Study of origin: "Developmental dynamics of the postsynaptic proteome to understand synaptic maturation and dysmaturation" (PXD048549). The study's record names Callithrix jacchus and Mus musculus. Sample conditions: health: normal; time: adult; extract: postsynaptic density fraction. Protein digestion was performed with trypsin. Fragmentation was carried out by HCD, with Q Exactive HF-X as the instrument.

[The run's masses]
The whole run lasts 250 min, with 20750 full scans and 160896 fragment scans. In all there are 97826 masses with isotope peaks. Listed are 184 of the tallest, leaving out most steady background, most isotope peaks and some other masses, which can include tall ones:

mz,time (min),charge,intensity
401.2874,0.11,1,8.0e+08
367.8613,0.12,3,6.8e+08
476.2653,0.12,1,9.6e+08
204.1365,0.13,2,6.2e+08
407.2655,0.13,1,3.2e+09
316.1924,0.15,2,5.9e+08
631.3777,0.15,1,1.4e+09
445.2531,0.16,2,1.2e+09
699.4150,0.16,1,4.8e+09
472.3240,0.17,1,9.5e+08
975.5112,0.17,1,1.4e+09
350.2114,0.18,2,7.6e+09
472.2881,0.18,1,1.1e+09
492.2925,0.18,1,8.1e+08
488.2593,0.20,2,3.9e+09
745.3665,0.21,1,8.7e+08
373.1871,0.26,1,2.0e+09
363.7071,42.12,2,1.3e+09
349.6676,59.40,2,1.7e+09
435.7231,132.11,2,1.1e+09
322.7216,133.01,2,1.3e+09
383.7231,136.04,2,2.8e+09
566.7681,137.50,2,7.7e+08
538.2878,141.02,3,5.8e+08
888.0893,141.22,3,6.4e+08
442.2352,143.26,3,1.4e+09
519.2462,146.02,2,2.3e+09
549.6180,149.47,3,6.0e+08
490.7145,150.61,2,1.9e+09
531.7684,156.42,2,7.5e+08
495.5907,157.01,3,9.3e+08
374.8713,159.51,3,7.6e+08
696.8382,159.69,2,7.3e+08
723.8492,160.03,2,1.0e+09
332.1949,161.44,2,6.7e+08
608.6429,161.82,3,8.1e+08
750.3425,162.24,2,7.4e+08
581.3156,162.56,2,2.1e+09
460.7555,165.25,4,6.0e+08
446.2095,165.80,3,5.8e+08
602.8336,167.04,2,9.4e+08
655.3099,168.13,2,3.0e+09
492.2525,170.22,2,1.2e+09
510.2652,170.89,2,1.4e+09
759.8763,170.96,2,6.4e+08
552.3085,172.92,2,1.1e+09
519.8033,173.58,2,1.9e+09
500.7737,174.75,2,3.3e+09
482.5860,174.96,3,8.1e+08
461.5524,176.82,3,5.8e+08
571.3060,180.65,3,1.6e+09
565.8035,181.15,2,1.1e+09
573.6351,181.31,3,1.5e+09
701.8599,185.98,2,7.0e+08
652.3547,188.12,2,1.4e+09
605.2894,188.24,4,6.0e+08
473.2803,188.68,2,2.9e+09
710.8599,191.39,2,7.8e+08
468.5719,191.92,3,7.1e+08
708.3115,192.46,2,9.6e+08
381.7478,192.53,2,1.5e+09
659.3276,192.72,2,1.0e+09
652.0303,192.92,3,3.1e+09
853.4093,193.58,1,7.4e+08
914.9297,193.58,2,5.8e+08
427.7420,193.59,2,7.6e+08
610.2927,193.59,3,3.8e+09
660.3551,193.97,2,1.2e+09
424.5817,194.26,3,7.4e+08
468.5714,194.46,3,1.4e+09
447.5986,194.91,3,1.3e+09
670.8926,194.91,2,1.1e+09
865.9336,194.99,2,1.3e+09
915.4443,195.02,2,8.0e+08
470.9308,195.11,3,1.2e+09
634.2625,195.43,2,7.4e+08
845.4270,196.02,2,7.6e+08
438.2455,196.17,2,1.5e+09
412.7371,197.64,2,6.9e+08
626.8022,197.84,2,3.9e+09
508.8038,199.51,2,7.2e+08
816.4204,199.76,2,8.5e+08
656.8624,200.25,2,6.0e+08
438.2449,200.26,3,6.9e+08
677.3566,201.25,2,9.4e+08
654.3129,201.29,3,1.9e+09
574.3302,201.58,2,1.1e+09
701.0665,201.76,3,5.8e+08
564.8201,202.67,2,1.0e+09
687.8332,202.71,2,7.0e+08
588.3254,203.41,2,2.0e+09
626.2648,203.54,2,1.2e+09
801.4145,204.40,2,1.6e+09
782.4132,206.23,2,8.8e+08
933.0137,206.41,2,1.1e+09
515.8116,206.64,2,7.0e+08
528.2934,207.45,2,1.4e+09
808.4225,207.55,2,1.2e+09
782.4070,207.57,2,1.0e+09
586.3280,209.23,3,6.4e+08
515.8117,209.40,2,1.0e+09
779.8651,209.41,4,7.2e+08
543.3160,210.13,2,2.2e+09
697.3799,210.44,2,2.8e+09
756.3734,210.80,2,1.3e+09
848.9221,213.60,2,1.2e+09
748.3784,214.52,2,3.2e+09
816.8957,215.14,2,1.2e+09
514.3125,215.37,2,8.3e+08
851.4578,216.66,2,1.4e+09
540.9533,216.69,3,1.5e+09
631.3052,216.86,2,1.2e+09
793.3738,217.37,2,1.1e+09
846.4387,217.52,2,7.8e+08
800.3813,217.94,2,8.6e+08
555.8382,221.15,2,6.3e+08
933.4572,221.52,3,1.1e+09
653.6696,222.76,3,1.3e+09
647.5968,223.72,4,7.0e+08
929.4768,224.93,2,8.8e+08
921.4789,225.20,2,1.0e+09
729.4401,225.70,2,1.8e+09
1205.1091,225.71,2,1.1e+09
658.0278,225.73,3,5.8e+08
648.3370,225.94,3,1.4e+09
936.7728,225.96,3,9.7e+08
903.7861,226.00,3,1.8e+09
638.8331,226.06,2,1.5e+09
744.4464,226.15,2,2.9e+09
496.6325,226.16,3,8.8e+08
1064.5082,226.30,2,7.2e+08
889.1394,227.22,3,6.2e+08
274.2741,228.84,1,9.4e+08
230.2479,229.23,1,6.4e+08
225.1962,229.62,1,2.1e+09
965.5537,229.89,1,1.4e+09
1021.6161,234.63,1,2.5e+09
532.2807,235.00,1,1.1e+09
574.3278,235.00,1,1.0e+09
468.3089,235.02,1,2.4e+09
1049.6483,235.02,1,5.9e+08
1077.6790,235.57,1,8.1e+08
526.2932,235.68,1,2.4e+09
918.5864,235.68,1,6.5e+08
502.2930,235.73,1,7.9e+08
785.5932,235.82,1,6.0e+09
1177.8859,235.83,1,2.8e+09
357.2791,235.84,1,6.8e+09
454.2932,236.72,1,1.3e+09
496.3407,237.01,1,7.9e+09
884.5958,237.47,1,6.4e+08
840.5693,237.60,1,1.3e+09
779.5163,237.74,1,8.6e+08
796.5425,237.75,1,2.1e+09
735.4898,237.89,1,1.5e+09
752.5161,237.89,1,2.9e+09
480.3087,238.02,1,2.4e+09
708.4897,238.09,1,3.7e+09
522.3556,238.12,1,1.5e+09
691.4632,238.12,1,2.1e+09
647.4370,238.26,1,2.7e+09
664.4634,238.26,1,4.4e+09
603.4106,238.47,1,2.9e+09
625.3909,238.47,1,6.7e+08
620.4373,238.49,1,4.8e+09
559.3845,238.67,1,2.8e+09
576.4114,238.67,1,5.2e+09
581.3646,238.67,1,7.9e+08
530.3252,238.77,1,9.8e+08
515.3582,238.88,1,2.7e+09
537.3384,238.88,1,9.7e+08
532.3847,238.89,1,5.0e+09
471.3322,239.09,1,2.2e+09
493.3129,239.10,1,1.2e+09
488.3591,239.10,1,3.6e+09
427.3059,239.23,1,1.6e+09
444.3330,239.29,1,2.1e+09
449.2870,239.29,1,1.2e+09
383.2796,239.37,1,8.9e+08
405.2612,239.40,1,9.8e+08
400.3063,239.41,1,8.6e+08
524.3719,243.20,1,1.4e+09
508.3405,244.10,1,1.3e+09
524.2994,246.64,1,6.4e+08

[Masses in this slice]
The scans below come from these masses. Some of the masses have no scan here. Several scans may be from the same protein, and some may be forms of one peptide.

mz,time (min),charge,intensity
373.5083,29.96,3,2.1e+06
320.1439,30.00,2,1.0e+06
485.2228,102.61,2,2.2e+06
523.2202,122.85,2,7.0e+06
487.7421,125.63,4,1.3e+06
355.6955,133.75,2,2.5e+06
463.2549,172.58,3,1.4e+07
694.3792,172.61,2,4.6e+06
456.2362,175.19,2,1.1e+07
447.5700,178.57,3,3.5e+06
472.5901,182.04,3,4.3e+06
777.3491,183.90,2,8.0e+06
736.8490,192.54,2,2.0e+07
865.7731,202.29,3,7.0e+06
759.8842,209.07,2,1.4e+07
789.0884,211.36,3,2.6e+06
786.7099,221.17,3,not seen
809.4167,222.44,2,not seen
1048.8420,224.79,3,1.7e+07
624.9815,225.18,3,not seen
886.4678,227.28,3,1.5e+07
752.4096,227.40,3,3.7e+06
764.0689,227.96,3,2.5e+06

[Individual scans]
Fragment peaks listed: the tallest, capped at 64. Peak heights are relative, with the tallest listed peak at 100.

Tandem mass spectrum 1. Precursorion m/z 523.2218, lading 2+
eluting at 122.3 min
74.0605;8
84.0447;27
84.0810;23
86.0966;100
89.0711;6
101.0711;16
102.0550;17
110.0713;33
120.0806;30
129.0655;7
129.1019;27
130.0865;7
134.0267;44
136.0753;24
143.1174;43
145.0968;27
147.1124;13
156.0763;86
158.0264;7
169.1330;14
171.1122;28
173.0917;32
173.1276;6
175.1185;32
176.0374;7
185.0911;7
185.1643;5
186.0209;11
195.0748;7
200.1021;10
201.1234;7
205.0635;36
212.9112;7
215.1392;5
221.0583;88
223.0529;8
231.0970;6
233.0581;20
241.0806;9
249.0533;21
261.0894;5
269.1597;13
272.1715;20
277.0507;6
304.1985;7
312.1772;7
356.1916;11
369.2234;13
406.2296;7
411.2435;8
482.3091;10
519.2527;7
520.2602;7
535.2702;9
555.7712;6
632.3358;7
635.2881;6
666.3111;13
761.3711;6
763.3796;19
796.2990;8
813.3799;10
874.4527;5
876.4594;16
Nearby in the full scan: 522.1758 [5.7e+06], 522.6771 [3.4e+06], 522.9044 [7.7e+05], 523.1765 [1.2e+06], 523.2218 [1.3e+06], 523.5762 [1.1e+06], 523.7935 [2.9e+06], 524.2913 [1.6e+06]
Potential peptides:
- C(+58.01)AFMETSAK | firm, 99%
Marked peaks: [(74.0605, "Imm-T"), (84.0447, "Imm-E-H2O"), (84.0810, "Imm-K-NH3"), (102.0550, "Imm-E"), (120.0806, "Imm-F"), (129.1019, "y1-H2O"), (130.0865, "y1-NH3"), (134.0267, "a1"), (147.1124, "y1"), (201.1234, "y2-NH3"), (205.0635, "a2"), (233.0581, "b2"), (406.2296, "y4"), (535.2702, "y5"), (666.3111, "y6"), (813.3799, "y7")]

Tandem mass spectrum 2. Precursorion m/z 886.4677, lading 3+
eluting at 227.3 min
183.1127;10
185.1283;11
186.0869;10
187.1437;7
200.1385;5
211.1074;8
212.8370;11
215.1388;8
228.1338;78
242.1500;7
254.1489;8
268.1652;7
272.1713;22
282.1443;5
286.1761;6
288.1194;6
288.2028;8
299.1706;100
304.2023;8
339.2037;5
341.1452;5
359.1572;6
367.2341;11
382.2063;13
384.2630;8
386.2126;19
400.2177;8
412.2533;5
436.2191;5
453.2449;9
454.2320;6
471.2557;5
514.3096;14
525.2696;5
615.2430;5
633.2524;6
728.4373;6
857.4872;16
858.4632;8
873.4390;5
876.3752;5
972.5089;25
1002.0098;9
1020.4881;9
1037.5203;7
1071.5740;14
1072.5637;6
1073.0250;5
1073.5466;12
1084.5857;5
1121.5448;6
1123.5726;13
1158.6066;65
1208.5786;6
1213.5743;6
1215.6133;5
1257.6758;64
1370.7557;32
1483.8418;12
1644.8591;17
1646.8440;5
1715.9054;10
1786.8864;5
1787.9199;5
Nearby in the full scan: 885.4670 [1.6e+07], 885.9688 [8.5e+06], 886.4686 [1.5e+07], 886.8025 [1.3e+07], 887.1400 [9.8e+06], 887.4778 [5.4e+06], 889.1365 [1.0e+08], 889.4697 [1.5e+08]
Potential peptides:
- INALTAASEAAC(+58.01)LIVSVDETIKNPR | firm, 99%
Marked peaks: [(185.1283, "internal AL"), (186.0869, "internal NA"), (187.1437, "internal LT-CO"), (200.1385, "a2"), (211.1074, "b2-NH3"), (215.1388, "internal LT"), (228.1338, "b2"), (268.1652, "internal ALT-H2O"), (272.1713, "y2"), (282.1443, "b3-NH3"), (286.1761, "internal ALT"), (288.1194, "internal ASE"), (299.1706, "b3"), (359.1572, "internal AASE"), (386.2126, "y3"), (400.2177, "internal NALT"), (412.2533, "b4"), (514.3096, "y4"), (728.4373, "y6"), (857.4872, "y7"), (858.4632, "y15++"), (972.5089, "y8"), (1002.0098, "y18++"), (1037.5203, "y19++"), (1071.5740, "y9"), (1073.0250, "y20++"), (1123.5726, "y21++"), (1158.6066, "y10"), (1215.6133, "y23++"), (1257.6758, "y11"), (1370.7557, "y12"), (1483.8418, "y13"), (1644.8591, "y14"), (1715.9054, "y15")]

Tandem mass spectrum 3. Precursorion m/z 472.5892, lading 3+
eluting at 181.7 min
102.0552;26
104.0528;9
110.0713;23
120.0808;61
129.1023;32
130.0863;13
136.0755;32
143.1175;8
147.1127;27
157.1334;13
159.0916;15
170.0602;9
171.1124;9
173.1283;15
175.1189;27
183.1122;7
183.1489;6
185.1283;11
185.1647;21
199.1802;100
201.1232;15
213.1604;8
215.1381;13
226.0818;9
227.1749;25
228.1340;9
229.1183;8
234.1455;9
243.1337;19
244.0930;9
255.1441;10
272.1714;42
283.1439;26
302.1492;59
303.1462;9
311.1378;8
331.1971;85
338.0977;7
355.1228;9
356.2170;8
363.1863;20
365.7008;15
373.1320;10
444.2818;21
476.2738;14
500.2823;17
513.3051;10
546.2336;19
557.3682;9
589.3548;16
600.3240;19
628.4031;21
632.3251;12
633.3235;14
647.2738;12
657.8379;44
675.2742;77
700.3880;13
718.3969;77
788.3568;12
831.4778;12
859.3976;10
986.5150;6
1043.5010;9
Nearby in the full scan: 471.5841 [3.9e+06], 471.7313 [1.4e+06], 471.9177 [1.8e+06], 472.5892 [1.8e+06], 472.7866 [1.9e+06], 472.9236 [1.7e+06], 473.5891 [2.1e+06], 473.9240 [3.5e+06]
Potential peptides:
- RVC(+58.01)EEIAIIPSK | firm, 99%
Marked peaks: [(102.0552, "Imm-E"), (120.0808, "b2-NH3++"), (129.1023, "y1-H2O"), (130.0863, "y1-NH3"), (147.1127, "y1"), (234.1455, "y2"), (331.1971, "y3"), (444.2818, "y4"), (546.2336, "b4"), (557.3682, "y5"), (628.4031, "y6"), (675.2742, "b5"), (788.3568, "b6"), (859.3976, "b7")]
Likely co-fragmented peptide: LIEILSEK (2+, m/z 472.79): b2 227.1749, b3 356.2170, y3 363.1863, y4 476.2738, y5 589.3548, y6 718.3969, y7 831.4778

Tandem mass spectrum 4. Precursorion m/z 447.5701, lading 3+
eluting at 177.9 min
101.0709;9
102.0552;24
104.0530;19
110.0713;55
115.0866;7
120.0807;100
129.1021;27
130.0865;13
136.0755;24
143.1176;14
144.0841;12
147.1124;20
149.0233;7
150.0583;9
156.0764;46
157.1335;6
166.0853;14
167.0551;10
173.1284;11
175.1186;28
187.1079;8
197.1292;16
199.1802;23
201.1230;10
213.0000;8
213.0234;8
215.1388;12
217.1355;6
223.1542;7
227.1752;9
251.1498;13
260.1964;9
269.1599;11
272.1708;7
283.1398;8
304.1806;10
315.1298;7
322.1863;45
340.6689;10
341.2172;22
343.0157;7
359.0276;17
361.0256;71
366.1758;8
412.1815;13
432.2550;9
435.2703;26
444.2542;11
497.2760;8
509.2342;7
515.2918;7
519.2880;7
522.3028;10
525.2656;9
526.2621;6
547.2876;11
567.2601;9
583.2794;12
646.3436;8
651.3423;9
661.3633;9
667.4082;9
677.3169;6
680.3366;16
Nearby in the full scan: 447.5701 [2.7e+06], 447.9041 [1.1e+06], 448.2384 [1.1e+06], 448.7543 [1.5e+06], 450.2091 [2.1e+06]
Potential peptides:
- ALHLPEPGQEIH | firm, 99%
Marked peaks: [(101.0709, "Imm-Q"), (102.0552, "Imm-E"), (110.0713, "Imm-H"), (156.0764, "y1"), (157.1335, "a2"), (251.1498, "y2-H2O"), (269.1599, "y2"), (283.1398, "y5-H2O++"), (304.1806, "b3-H2O"), (315.1298, "internal GQE"), (322.1863, "b3"), (340.6689, "y6++"), (412.1815, "internal EPGQ"), (435.2703, "b4"), (509.2342, "y4-NH3"), (525.2656, "internal PGQEI"), (526.2621, "y4"), (583.2794, "y5"), (661.3633, "b6"), (680.3366, "y6")]

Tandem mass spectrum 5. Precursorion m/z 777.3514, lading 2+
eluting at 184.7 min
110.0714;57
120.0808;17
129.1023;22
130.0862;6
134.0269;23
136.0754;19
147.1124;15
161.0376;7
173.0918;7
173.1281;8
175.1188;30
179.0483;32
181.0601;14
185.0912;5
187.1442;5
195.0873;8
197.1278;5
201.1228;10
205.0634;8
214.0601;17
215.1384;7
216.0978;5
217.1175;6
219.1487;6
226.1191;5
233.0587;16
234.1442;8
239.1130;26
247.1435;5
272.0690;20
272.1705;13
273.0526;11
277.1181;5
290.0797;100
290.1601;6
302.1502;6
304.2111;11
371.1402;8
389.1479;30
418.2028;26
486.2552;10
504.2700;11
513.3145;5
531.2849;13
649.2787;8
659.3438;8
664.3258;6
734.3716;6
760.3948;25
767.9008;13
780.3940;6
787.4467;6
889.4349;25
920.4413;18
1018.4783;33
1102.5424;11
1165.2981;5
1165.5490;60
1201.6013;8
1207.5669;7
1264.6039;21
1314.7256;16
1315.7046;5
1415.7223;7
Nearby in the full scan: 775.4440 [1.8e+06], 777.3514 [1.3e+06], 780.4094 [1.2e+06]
Potential peptides:
- C(+58.01)QVFEETQIGGER | firm, 99%
Marked peaks: [(120.0808, "Imm-F"), (134.0269, "a1"), (175.1188, "y1"), (219.1487, "internal VF-CO"), (247.1435, "internal VF"), (272.0690, "b2-H2O"), (273.0526, "b2-NH3"), (277.1181, "internal FE"), (290.0797, "b2"), (371.1402, "b3-H2O"), (389.1479, "b3"), (418.2028, "y4"), (531.2849, "y5"), (659.3438, "y6"), (760.3948, "y7"), (889.4349, "y8"), (1018.4783, "y9"), (1165.5490, "y10"), (1264.6039, "y11")]

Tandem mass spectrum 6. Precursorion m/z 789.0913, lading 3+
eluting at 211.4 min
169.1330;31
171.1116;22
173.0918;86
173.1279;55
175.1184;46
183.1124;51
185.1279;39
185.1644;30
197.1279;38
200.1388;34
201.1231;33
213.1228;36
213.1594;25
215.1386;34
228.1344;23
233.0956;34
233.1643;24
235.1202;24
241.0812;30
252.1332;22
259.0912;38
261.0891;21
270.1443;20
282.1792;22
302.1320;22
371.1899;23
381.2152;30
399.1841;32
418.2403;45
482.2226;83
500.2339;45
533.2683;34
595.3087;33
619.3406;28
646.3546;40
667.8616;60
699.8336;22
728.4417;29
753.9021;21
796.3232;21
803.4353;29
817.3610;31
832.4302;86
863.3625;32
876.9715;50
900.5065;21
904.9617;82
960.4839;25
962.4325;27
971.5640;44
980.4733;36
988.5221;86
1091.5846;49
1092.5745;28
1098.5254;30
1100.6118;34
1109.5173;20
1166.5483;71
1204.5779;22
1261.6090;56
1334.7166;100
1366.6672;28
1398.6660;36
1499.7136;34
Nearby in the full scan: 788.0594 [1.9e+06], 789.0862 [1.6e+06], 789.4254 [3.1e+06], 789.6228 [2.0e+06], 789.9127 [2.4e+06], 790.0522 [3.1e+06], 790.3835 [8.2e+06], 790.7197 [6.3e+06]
Potential peptides:
- TLIHGNVC(+58.01)AKNILLIREEDR | speculative, 25%
- HARN(+0.98)LHKTAVHNGAGGALFVHR as its M+1 isotope | speculative, 10%
Marked peaks for the first candidate: [(175.1184, "y1"), (197.1279, "b2-H2O"), (215.1386, "b2"), (900.5065, "b16-H2O++")]

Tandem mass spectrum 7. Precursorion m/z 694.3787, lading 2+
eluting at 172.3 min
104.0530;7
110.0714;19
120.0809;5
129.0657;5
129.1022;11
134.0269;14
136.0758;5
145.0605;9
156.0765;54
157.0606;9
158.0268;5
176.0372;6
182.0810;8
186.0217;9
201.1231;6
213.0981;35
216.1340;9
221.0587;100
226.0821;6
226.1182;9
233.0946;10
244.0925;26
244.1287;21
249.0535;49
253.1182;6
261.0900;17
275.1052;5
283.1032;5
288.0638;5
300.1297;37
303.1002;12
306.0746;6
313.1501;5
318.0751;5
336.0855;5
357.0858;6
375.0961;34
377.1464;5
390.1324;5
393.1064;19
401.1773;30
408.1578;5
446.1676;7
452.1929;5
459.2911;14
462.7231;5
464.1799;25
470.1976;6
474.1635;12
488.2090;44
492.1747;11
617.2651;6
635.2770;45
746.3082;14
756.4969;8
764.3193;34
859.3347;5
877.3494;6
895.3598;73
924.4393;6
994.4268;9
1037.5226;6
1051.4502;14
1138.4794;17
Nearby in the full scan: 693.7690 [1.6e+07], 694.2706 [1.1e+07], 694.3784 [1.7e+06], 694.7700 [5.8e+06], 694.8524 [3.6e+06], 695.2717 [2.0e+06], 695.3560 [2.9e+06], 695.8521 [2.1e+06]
Potential peptides:
- VC(+58.01)EEIAIIPSKK | good, 90%
Marked peaks: [(129.1022, "y1-H2O"), (233.0946, "a2"), (261.0900, "b2"), (390.1324, "b3"), (459.2911, "y4"), (756.4969, "y7")]

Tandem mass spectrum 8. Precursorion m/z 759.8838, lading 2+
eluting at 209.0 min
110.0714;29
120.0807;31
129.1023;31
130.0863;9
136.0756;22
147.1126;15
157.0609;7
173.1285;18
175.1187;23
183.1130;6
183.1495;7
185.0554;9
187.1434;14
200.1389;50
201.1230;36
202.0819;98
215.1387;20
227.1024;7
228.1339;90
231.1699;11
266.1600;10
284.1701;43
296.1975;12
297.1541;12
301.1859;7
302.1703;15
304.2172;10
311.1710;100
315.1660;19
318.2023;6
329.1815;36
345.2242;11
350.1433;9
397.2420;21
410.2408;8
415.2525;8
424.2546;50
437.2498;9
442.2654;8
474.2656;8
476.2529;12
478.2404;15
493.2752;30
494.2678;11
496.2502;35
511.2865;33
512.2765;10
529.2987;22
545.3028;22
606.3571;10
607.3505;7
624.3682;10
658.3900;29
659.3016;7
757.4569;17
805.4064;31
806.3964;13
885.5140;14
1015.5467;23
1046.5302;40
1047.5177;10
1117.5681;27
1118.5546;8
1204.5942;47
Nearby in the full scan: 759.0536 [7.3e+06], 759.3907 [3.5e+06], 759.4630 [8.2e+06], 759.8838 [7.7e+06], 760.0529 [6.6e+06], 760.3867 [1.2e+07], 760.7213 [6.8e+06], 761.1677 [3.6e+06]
Potential peptides:
- SNISAC(+58.01)QVIAEAVR | firm, 99%
Marked peaks: [(175.1187, "y1"), (185.0554, "b2-NH3"), (202.0819, "b2"), (297.1541, "b3-H2O"), (315.1660, "b3"), (345.2242, "y3"), (474.2656, "y4"), (545.3028, "y5"), (658.3900, "y6"), (757.4569, "y7"), (885.5140, "y8"), (1046.5302, "y9"), (1117.5681, "y10"), (1204.5942, "y11")]

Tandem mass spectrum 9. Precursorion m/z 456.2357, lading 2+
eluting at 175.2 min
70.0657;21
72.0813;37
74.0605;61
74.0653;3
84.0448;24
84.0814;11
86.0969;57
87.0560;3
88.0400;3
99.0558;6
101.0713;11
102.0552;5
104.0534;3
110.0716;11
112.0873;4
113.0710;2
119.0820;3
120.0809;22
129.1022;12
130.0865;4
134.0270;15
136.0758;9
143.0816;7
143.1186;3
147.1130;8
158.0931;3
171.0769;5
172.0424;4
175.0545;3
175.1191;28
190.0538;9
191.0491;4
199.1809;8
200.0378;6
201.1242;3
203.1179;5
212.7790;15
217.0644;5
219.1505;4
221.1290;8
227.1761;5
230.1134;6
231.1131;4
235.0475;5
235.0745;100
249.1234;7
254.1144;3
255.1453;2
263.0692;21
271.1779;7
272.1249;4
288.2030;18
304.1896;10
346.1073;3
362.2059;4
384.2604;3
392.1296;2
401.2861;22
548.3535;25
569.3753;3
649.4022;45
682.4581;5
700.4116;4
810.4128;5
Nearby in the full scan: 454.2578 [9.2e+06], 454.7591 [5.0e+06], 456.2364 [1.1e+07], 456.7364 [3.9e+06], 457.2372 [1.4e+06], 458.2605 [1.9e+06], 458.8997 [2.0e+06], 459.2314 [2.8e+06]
Potential peptides:
- TC(+58.01)TFILR | firm, 99%
Marked peaks: [(74.0605, "a1"), (86.0969, "Imm-L/I"), (112.0873, "Imm-R-NH3"), (120.0809, "Imm-F"), (158.0931, "y1-NH3"), (175.1191, "y1"), (199.1809, "internal IL-CO"), (221.1290, "internal TF-CO"), (227.1761, "internal IL"), (231.1131, "internal TF-H2O"), (235.0745, "a2"), (249.1234, "internal TF"), (263.0692, "b2"), (271.1779, "y2-NH3"), (288.2030, "y2"), (346.1073, "b3-H2O"), (362.2059, "internal TFI"), (384.2604, "y3-NH3"), (401.2861, "y3"), (548.3535, "y4"), (649.4022, "y5"), (810.4128, "y6")]

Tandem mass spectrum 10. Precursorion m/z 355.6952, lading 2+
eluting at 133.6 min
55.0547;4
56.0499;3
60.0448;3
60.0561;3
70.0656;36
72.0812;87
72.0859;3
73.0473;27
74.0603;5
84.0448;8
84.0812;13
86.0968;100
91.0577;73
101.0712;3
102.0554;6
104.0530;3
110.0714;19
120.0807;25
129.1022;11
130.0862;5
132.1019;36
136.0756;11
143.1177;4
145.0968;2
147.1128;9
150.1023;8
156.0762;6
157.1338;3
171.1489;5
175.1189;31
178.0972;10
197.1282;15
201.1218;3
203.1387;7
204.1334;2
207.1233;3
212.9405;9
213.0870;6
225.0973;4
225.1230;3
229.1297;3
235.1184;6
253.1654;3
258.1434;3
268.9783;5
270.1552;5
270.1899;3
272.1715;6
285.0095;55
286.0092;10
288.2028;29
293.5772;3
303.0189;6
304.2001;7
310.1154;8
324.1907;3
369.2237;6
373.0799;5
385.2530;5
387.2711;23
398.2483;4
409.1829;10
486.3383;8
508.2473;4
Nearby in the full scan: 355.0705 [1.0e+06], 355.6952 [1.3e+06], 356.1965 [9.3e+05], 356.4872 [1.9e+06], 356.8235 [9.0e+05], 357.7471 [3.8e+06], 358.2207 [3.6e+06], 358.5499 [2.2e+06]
Potential peptides: not identified

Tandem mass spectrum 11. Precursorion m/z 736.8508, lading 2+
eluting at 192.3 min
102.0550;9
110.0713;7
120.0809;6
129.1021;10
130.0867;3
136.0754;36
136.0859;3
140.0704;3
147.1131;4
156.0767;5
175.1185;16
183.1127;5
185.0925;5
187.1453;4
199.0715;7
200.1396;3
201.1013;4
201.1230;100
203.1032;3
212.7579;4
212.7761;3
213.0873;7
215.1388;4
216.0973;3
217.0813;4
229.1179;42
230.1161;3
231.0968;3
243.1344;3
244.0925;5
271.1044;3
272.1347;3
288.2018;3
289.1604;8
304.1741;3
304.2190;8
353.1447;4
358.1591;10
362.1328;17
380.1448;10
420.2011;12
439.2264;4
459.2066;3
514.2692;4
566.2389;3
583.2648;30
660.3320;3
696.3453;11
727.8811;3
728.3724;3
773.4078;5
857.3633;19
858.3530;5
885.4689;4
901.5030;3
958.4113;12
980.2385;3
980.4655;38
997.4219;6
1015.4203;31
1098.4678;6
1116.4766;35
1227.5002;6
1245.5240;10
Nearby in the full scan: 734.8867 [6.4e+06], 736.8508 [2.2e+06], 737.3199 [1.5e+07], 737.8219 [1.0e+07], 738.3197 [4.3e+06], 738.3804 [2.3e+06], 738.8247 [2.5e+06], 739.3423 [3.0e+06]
Potential peptides:
- ESYIPTVEDTYR | tentative, 45%
Marked peaks: [(102.0550, "a1"), (136.0754, "Imm-Y"), (175.1185, "y1"), (199.0715, "b2-H2O"), (217.0813, "b2"), (362.1328, "b3-H2O"), (380.1448, "b3"), (439.2264, "y3"), (980.4655, "y8")]

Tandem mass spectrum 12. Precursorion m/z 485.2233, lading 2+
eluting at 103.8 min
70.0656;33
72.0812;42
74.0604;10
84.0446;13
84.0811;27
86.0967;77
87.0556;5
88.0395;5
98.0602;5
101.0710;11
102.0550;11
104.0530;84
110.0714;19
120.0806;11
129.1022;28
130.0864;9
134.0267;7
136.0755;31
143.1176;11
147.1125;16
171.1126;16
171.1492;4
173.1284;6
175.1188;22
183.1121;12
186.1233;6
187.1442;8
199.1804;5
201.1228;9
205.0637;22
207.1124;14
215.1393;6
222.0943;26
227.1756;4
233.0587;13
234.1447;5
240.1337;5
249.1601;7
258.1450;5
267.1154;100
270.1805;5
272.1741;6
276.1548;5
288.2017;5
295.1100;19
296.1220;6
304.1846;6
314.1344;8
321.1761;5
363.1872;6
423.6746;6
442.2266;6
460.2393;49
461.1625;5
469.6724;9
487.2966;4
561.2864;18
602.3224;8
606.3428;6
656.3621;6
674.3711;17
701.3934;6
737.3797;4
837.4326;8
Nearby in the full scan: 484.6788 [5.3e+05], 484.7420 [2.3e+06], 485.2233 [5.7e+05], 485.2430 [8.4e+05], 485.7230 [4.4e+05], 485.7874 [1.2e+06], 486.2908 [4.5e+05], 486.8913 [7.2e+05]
Potential peptides:
- C(+58.01)AMTALSSK | firm, 99%
Marked peaks: [(74.0604, "Imm-T"), (84.0811, "Imm-K-NH3"), (86.0967, "Imm-L/I"), (104.0530, "Imm-M"), (129.1022, "y1-H2O"), (130.0864, "y1-NH3"), (134.0267, "a1"), (147.1125, "y1"), (205.0637, "a2"), (233.0587, "b2"), (234.1447, "y2"), (321.1761, "y3"), (606.3428, "y6"), (737.3797, "y7")]
Likely co-fragmented peptide: MYLTPSEK (2+, m/z 484.74): y2 276.1548, b2 295.1100, y3 363.1872, y4 460.2393, y5 561.2864, y6 674.3711, y7 837.4326

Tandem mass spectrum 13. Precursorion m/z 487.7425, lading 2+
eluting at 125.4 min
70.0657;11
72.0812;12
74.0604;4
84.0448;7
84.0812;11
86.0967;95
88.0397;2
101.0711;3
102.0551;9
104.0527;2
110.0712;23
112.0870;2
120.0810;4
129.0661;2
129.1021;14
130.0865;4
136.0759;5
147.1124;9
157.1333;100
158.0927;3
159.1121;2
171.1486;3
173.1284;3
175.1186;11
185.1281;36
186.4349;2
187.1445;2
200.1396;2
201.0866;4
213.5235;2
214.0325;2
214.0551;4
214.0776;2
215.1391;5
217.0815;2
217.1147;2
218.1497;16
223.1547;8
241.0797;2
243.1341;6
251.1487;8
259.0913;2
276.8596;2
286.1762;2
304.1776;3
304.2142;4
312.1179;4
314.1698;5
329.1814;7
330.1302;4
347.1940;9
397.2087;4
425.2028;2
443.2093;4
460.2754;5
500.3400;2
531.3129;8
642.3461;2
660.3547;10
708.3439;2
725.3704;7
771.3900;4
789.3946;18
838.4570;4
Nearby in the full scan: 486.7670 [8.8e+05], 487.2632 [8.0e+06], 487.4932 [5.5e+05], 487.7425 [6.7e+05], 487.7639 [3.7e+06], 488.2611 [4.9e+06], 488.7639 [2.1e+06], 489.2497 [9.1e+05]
Potential peptides:
- EAEGQLEAK | good, 90%
Marked peaks: [(84.0448, "Imm-E-H2O"), (84.0812, "Imm-K-NH3"), (86.0967, "Imm-L/I"), (101.0711, "Imm-Q"), (102.0551, "a1"), (129.1021, "y1-H2O"), (130.0865, "y1-NH3"), (147.1124, "y1"), (200.1396, "y2-H2O"), (201.0866, "b2"), (218.1497, "y2"), (312.1179, "b3-H2O"), (314.1698, "internal LEA"), (329.1814, "y3-H2O"), (330.1302, "b3"), (347.1940, "y3"), (460.2754, "y4")]

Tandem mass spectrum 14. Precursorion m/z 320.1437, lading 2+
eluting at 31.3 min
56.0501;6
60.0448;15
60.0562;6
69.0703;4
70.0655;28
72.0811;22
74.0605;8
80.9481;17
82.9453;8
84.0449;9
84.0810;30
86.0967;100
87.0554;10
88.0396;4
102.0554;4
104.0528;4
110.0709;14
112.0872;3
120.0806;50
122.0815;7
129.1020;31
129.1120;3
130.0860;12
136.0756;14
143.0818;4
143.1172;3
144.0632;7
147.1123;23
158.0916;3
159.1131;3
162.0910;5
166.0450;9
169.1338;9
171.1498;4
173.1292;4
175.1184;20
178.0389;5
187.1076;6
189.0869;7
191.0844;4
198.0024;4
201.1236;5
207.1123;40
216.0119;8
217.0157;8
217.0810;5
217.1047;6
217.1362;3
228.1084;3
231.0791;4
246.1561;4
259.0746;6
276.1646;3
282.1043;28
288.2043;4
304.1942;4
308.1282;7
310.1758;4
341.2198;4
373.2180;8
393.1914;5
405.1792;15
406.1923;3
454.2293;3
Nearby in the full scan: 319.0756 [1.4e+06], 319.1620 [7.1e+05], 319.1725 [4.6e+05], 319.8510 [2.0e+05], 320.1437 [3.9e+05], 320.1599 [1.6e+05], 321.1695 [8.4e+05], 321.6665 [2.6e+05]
Potential peptides: no reliable match

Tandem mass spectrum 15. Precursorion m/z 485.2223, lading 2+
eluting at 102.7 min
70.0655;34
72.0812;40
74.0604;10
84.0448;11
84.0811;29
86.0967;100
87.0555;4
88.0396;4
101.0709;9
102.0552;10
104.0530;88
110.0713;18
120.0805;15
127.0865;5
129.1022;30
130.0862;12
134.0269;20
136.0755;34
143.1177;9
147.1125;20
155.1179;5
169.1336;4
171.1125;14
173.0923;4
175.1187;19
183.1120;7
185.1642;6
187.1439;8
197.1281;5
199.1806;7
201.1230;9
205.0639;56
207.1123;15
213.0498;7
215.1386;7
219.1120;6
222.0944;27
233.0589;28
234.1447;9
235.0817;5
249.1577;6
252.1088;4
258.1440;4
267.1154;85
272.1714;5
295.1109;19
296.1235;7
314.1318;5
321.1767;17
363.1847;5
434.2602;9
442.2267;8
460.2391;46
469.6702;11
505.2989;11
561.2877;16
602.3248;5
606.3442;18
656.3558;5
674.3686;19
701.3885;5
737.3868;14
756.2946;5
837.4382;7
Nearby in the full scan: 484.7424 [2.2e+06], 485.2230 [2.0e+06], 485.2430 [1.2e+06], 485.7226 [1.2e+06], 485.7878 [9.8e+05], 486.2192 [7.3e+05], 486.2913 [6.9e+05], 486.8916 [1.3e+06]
The same precursor as scan 12. The peaks in common include scan 12's b2, y1, y2, y3, y6 and y7.
Potential peptides:
- C(+58.01)AMTALSSK | firm, 99%
Marked peaks: [(74.0604, "Imm-T"), (84.0811, "Imm-K-NH3"), (86.0967, "Imm-L/I"), (104.0530, "Imm-M"), (129.1022, "y1-H2O"), (130.0862, "y1-NH3"), (134.0269, "a1"), (147.1125, "y1"), (205.0639, "a2"), (233.0589, "b2"), (234.1447, "y2"), (321.1767, "y3"), (434.2602, "y4"), (505.2989, "y5"), (606.3442, "y6"), (737.3868, "y7")]
Likely co-fragmented peptide: MYLTPSEK (2+, m/z 484.74): b2 295.1109, y3 363.1847, y4 460.2391, y5 561.2877, y6 674.3686, y7 837.4382

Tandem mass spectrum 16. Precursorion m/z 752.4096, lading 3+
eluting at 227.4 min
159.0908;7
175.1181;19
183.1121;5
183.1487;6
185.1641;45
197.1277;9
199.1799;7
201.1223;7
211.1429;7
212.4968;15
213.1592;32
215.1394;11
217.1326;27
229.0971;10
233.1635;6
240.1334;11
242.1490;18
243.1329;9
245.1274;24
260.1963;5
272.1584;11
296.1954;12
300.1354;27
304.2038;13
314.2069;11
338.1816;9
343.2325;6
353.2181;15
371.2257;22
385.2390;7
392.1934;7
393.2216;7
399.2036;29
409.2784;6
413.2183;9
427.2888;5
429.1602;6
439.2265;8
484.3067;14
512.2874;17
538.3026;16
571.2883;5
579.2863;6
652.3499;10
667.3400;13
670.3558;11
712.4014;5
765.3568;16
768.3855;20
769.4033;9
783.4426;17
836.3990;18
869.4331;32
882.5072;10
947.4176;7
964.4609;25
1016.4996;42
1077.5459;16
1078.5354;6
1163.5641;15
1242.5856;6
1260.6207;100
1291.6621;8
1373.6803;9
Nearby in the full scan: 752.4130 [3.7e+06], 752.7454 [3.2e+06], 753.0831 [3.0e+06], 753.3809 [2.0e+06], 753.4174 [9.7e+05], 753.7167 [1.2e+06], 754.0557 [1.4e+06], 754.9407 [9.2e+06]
Potential peptides:
- IVSALPMAVLPFFTTEVTYR | firm, 99%
Marked peaks: [(175.1181, "y1"), (183.1121, "internal VT-H2O"), (183.1487, "internal LP-CO"), (185.1641, "a2"), (201.1223, "internal VT"), (211.1429, "internal LP"), (213.1592, "b2"), (217.1326, "internal PF-CO"), (245.1274, "internal PF"), (272.1584, "internal SAL"), (300.1354, "internal PMA"), (338.1816, "y2"), (343.2325, "a4"), (353.2181, "b4-H2O"), (371.2257, "b4"), (392.1934, "internal PFF"), (399.2036, "internal PMAV"), (413.2183, "internal ALPM"), (439.2265, "y3"), (484.3067, "b5"), (512.2874, "internal PMAVL"), (538.3026, "y4"), (667.3400, "y5"), (712.4014, "b7"), (768.3855, "y6"), (783.4426, "b8"), (869.4331, "y7"), (882.5072, "b9"), (1016.4996, "y8"), (1163.5641, "y9"), (1260.6207, "y10")]

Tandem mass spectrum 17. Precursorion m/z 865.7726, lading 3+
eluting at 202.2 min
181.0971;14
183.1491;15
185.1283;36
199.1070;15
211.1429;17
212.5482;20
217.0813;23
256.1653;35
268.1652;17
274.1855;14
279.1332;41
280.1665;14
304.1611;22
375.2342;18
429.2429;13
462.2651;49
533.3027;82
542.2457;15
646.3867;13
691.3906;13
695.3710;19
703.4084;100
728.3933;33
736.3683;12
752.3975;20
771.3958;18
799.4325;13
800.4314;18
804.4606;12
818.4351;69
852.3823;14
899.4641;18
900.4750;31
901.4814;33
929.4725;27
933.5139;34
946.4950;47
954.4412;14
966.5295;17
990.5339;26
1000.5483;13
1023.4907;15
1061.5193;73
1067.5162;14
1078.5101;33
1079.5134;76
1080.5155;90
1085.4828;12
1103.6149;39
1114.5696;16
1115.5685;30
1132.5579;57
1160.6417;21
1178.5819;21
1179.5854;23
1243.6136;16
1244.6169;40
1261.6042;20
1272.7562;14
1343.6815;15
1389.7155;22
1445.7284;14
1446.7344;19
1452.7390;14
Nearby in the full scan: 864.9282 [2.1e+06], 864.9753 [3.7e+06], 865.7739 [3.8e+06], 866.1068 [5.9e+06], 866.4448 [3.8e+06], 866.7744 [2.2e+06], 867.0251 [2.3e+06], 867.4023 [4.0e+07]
Potential peptides:
- LAALQGHLEGLGSSEADQDGLASTVR | firm, 99%
Marked peaks: [(185.1283, "b2"), (217.0813, "internal SE"), (256.1653, "b3"), (274.1855, "y2"), (375.2342, "y3"), (462.2651, "y4"), (533.3027, "y5"), (646.3867, "y6"), (691.3906, "b7"), (703.4084, "y7"), (800.4314, "y8-H2O"), (818.4351, "y8"), (929.4725, "y9-NH3"), (933.5139, "b9"), (946.4950, "y9"), (990.5339, "b10"), (1023.4907, "b21-NH3++"), (1061.5193, "y10"), (1067.5162, "b22++"), (1103.6149, "b11"), (1132.5579, "y11"), (1160.6417, "b12"), (1261.6042, "y12"), (1445.7284, "b15-H2O"), (1446.7344, "b15-H2O iso1")]

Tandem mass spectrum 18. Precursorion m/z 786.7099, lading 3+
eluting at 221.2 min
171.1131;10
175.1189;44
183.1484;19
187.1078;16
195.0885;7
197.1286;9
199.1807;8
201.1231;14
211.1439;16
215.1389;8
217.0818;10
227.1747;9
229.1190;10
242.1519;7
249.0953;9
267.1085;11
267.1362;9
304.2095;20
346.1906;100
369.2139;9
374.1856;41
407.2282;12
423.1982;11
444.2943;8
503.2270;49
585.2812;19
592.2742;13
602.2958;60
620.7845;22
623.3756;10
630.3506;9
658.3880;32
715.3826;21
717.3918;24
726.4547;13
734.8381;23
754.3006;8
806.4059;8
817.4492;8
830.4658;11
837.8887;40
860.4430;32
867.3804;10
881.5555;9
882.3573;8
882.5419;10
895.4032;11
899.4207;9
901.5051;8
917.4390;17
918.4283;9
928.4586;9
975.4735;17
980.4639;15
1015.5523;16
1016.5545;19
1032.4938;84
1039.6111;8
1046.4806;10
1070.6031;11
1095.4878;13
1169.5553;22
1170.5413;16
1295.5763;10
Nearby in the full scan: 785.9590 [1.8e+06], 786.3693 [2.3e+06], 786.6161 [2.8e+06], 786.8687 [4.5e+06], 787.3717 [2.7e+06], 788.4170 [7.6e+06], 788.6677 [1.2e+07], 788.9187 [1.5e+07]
Potential peptides:
- TM(+15.99)MAC(+58.01)GGSIQTSVNALSADVLGR as its M+2 isotope | tentative, 60%
- TMM(+15.99)AC(+58.01)GGSIQTSVNALSADVLGR as its M+2 isotope | speculative, 25%
Marked peaks for the first candidate: [(175.1189, "y1"), (249.0953, "b2"), (407.2282, "y8-NH3++"), (444.2943, "y4"), (630.3506, "y6"), (717.3918, "y7"), (830.4658, "y8"), (901.5051, "y9"), (980.4639, "y20-NH3++"), (1015.5523, "y10"), (1016.5545, "y10 iso1")]

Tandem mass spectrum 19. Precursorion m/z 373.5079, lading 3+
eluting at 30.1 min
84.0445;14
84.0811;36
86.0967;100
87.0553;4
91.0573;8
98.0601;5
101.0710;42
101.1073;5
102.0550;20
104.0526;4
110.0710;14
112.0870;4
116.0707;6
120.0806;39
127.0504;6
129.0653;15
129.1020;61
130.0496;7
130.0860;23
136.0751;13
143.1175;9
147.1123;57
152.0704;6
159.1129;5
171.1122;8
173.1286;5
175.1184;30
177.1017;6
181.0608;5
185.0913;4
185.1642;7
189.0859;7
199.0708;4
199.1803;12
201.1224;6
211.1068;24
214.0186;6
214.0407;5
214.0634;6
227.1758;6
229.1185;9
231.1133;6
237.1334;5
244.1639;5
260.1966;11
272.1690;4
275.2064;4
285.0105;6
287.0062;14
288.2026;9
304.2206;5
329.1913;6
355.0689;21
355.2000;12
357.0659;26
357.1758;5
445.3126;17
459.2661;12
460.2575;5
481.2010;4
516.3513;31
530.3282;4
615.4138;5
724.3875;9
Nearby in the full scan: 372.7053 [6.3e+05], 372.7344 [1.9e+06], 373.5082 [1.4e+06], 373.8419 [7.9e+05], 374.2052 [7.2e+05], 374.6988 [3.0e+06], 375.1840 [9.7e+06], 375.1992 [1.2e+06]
Potential peptides: no confident match

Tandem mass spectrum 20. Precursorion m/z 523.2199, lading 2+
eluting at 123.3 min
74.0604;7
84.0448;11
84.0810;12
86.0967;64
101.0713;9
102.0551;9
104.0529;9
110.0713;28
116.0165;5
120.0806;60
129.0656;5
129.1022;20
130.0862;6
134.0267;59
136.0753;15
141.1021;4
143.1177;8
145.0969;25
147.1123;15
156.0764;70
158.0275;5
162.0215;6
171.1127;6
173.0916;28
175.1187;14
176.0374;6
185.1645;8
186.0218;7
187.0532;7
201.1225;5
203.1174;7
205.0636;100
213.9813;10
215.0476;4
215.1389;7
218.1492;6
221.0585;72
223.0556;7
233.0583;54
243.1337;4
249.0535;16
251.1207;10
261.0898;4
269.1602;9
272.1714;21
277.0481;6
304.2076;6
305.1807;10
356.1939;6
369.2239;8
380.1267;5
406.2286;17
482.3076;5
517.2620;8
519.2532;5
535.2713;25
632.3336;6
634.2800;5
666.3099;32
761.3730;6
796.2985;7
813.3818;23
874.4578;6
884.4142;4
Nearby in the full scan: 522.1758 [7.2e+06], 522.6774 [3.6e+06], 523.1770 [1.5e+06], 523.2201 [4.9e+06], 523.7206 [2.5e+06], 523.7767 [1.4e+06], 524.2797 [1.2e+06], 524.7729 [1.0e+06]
Same precursor as scan 1. Recurring here: scan 1's b2, y1, y4, y5, y6 and y7.
Potential peptides:
- C(+58.01)AFMETSAK | firm, 99%
Marked peaks: [(74.0604, "Imm-T"), (84.0448, "Imm-E-H2O"), (84.0810, "Imm-K-NH3"), (102.0551, "Imm-E"), (104.0529, "Imm-M"), (120.0806, "Imm-F"), (129.1022, "y1-H2O"), (130.0862, "y1-NH3"), (134.0267, "a1"), (147.1123, "y1"), (201.1225, "y2-NH3"), (205.0636, "a2"), (215.0476, "b2-H2O"), (218.1492, "y2"), (233.0583, "b2"), (261.0898, "internal ME"), (305.1807, "y3"), (380.1267, "b3"), (406.2286, "y4"), (517.2620, "y5-H2O"), (535.2713, "y5"), (666.3099, "y6"), (813.3818, "y7"), (884.4142, "y8")]

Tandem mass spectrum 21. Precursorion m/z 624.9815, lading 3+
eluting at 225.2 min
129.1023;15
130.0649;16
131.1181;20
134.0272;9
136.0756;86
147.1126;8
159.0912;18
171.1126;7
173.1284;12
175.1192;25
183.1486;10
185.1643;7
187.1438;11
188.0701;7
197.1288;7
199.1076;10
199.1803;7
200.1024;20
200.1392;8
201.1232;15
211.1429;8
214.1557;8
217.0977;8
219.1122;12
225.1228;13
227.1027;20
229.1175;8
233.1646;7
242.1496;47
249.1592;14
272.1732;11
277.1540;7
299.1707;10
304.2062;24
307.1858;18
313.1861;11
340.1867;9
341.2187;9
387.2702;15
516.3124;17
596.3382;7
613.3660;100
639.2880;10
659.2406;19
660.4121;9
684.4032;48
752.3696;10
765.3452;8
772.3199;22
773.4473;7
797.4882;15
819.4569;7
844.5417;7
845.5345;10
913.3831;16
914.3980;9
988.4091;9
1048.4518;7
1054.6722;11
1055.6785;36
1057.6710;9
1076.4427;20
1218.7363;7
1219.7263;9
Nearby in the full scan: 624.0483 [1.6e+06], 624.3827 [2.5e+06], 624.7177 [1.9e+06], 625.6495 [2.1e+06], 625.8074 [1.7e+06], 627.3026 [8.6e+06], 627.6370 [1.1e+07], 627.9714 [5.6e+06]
Potential peptides:
- LSHDWLC(+58.01)YLAPEIVR | firm, 99%
Marked peaks: [(136.0756, "Imm-Y"), (159.0912, "Imm-W"), (173.1284, "a2"), (175.1192, "y1"), (199.1076, "internal PE-CO"), (201.1232, "b2"), (227.1027, "internal PE"), (249.1592, "internal YL-CO"), (277.1540, "internal YL"), (307.1858, "y5++"), (340.1867, "internal PEI"), (387.2702, "y3"), (516.3124, "y4"), (596.3382, "y5-NH3"), (613.3660, "y5"), (639.2880, "b5"), (684.4032, "y6"), (752.3696, "b6"), (797.4882, "y7"), (913.3831, "b7"), (1048.4518, "a8"), (1076.4427, "b8")]

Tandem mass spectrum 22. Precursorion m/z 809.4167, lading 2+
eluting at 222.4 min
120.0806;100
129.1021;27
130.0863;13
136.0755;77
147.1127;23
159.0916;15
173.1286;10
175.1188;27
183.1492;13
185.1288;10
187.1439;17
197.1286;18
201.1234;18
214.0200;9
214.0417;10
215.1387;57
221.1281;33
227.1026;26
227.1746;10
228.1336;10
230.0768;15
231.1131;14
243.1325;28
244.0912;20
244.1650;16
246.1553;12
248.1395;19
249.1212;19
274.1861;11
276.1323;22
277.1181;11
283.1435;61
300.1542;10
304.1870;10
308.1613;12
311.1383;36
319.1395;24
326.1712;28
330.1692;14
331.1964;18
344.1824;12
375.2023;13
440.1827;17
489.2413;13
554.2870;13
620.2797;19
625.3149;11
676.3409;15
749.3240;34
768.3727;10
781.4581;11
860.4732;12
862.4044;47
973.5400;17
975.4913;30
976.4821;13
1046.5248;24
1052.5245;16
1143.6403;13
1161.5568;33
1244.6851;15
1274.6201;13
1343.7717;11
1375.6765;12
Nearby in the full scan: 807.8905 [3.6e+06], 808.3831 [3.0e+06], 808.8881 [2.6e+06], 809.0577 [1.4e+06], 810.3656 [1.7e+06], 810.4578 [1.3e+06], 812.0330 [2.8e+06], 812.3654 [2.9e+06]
Potential peptides:
- ELTLDALLEMNEAR | good, 90%
Marked peaks: [(175.1188, "y1"), (215.1387, "a2"), (243.1325, "b2"), (246.1553, "y2"), (300.1542, "internal LDA"), (326.1712, "b3-H2O"), (344.1824, "b3"), (375.2023, "y3"), (489.2413, "y4"), (554.2870, "b5-H2O"), (620.2797, "y5"), (625.3149, "b6-H2O"), (749.3240, "y6"), (862.4044, "y7"), (975.4913, "y8"), (1046.5248, "y9"), (1161.5568, "y10"), (1274.6201, "y11"), (1375.6765, "y12")]

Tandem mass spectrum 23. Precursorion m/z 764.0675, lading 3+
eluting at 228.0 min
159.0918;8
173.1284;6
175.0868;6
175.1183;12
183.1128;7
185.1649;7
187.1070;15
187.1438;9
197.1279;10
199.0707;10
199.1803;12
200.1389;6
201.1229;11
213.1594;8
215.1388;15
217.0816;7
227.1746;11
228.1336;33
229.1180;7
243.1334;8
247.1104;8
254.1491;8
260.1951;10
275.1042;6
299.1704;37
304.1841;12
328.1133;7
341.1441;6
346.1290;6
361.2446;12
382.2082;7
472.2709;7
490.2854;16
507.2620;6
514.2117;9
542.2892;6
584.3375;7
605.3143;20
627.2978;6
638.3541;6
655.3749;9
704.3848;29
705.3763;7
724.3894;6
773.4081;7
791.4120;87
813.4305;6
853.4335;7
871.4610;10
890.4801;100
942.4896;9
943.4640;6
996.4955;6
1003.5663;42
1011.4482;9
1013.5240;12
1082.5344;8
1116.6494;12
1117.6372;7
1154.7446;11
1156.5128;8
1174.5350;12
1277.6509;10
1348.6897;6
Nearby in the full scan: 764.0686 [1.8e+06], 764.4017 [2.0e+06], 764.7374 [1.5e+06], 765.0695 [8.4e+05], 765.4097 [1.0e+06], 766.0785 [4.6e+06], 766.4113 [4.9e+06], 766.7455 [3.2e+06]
Relative to scan 2, the neutral mass is about 367.20 Da lighter. Shared peaks include that scan's b2 and b3. Shifted by that mass: that scan's y6 to 361.2446 (y3 here), y7 to 490.2854 (y4 here), y8 to 605.3143 (y5 here), y9 to 704.3848 (y6 here), y10 to 791.4120 (y7 here).
Potential peptides:
- INALTAASEAAC(+58.01)LIVSVDETIK | firm, 99%
Marked peaks: [(185.1649, "internal IV-CO"), (187.1070, "internal VS"), (187.1438, "internal LT-CO"), (197.1279, "internal LT-H2O"), (199.0707, "internal SE-H2O"), (199.1803, "internal LI-CO"), (200.1389, "a2"), (213.1594, "internal IV"), (215.1388, "internal LT"), (217.0816, "internal SE"), (227.1746, "internal LI"), (228.1336, "b2"), (247.1104, "internal C(+58.01)L-CO"), (260.1951, "y2"), (275.1042, "internal C(+58.01)L"), (299.1704, "b3"), (361.2446, "y3"), (472.2709, "y4-H2O"), (490.2854, "y4"), (584.3375, "b6"), (605.3143, "y5"), (638.3541, "b7-NH3"), (655.3749, "b7"), (704.3848, "y6"), (724.3894, "b8-H2O"), (773.4081, "y7-H2O"), (791.4120, "y7"), (853.4335, "b9-H2O"), (871.4610, "b9"), (890.4801, "y8"), (942.4896, "b10"), (1003.5663, "y9"), (1013.5240, "b11"), (1116.6494, "y10"), (1156.5128, "b12-H2O"), (1174.5350, "b12"), (1277.6509, "y11"), (1348.6897, "y12")]

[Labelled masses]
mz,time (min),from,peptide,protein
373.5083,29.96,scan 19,not assigned,-
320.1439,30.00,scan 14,not assigned,-
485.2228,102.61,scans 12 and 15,C(+58.01)AMTALSSK,CCT7
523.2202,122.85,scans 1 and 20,C(+58.01)AFMETSAK,Diras2 (or a close relative)
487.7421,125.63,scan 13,EAEGQLEAK,PREB
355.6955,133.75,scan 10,not assigned,-
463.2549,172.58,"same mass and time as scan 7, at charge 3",VC(+58.01)EEIAIIPSKK,Rps17
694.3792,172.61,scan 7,VC(+58.01)EEIAIIPSKK,Rps17
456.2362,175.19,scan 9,TC(+58.01)TFILR,CCT7
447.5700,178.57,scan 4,ALHLPEPGQEIH,TMEM126A
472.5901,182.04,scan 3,RVC(+58.01)EEIAIIPSK,Rps17
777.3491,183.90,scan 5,C(+58.01)QVFEETQIGGER,CCT7
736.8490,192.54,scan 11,ESYIPTVEDTYR (only a guess),"Diras2, if the peptide is right"
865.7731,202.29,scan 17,LAALQGHLEGLGSSEADQDGLASTVR,CKAP4
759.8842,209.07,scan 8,SNISAC(+58.01)QVIAEAVR,CCT7
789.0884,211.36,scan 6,TLIHGNVC(+58.01)AKNILLIREEDR (only a guess),-
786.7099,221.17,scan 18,TM(+15.99)MAC(+58.01)GGSIQTSVNALSADVLGR as its M+2 isotope (site uncertain),CCT7
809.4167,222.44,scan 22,ELTLDALLEMNEAR,KSR1
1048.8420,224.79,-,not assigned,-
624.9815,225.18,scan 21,LSHDWLC(+58.01)YLAPEIVR,KSR1
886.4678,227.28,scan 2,INALTAASEAAC(+58.01)LIVSVDETIKNPR,CCT7
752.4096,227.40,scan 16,IVSALPMAVLPFFTTEVTYR,TMEM126A
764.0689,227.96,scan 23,INALTAASEAAC(+58.01)LIVSVDETIK,CCT7

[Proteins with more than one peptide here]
- Scans 2, 5, 8, 9, 12, 15, 18 and 23: 7 peptides of T-complex protein 1 subunit eta (CCT7, F6TEX0). These scans cover residues 24-37, 158-166, 322-357, 369-375 and 500-524 of its 543 residues.
- Scans 3 and 7: 2 peptides of Small ribosomal subunit protein eS17 (Rps17, P63276, Mus musculus). These scans cover residues 33-45 of its 135 residues.
- Scans 4 and 16: 2 peptides of Transmembrane protein 126A (TMEM126A, A0A8I3X8G9). These scans cover residues 67-86 and 192-203 of its 203 residues.
- Scans 21 and 22: 2 peptides of non-specific serine/threonine protein kinase (KSR1, F7HVR8). These scans cover residues 129-142 and 749-763 of its 928 residues.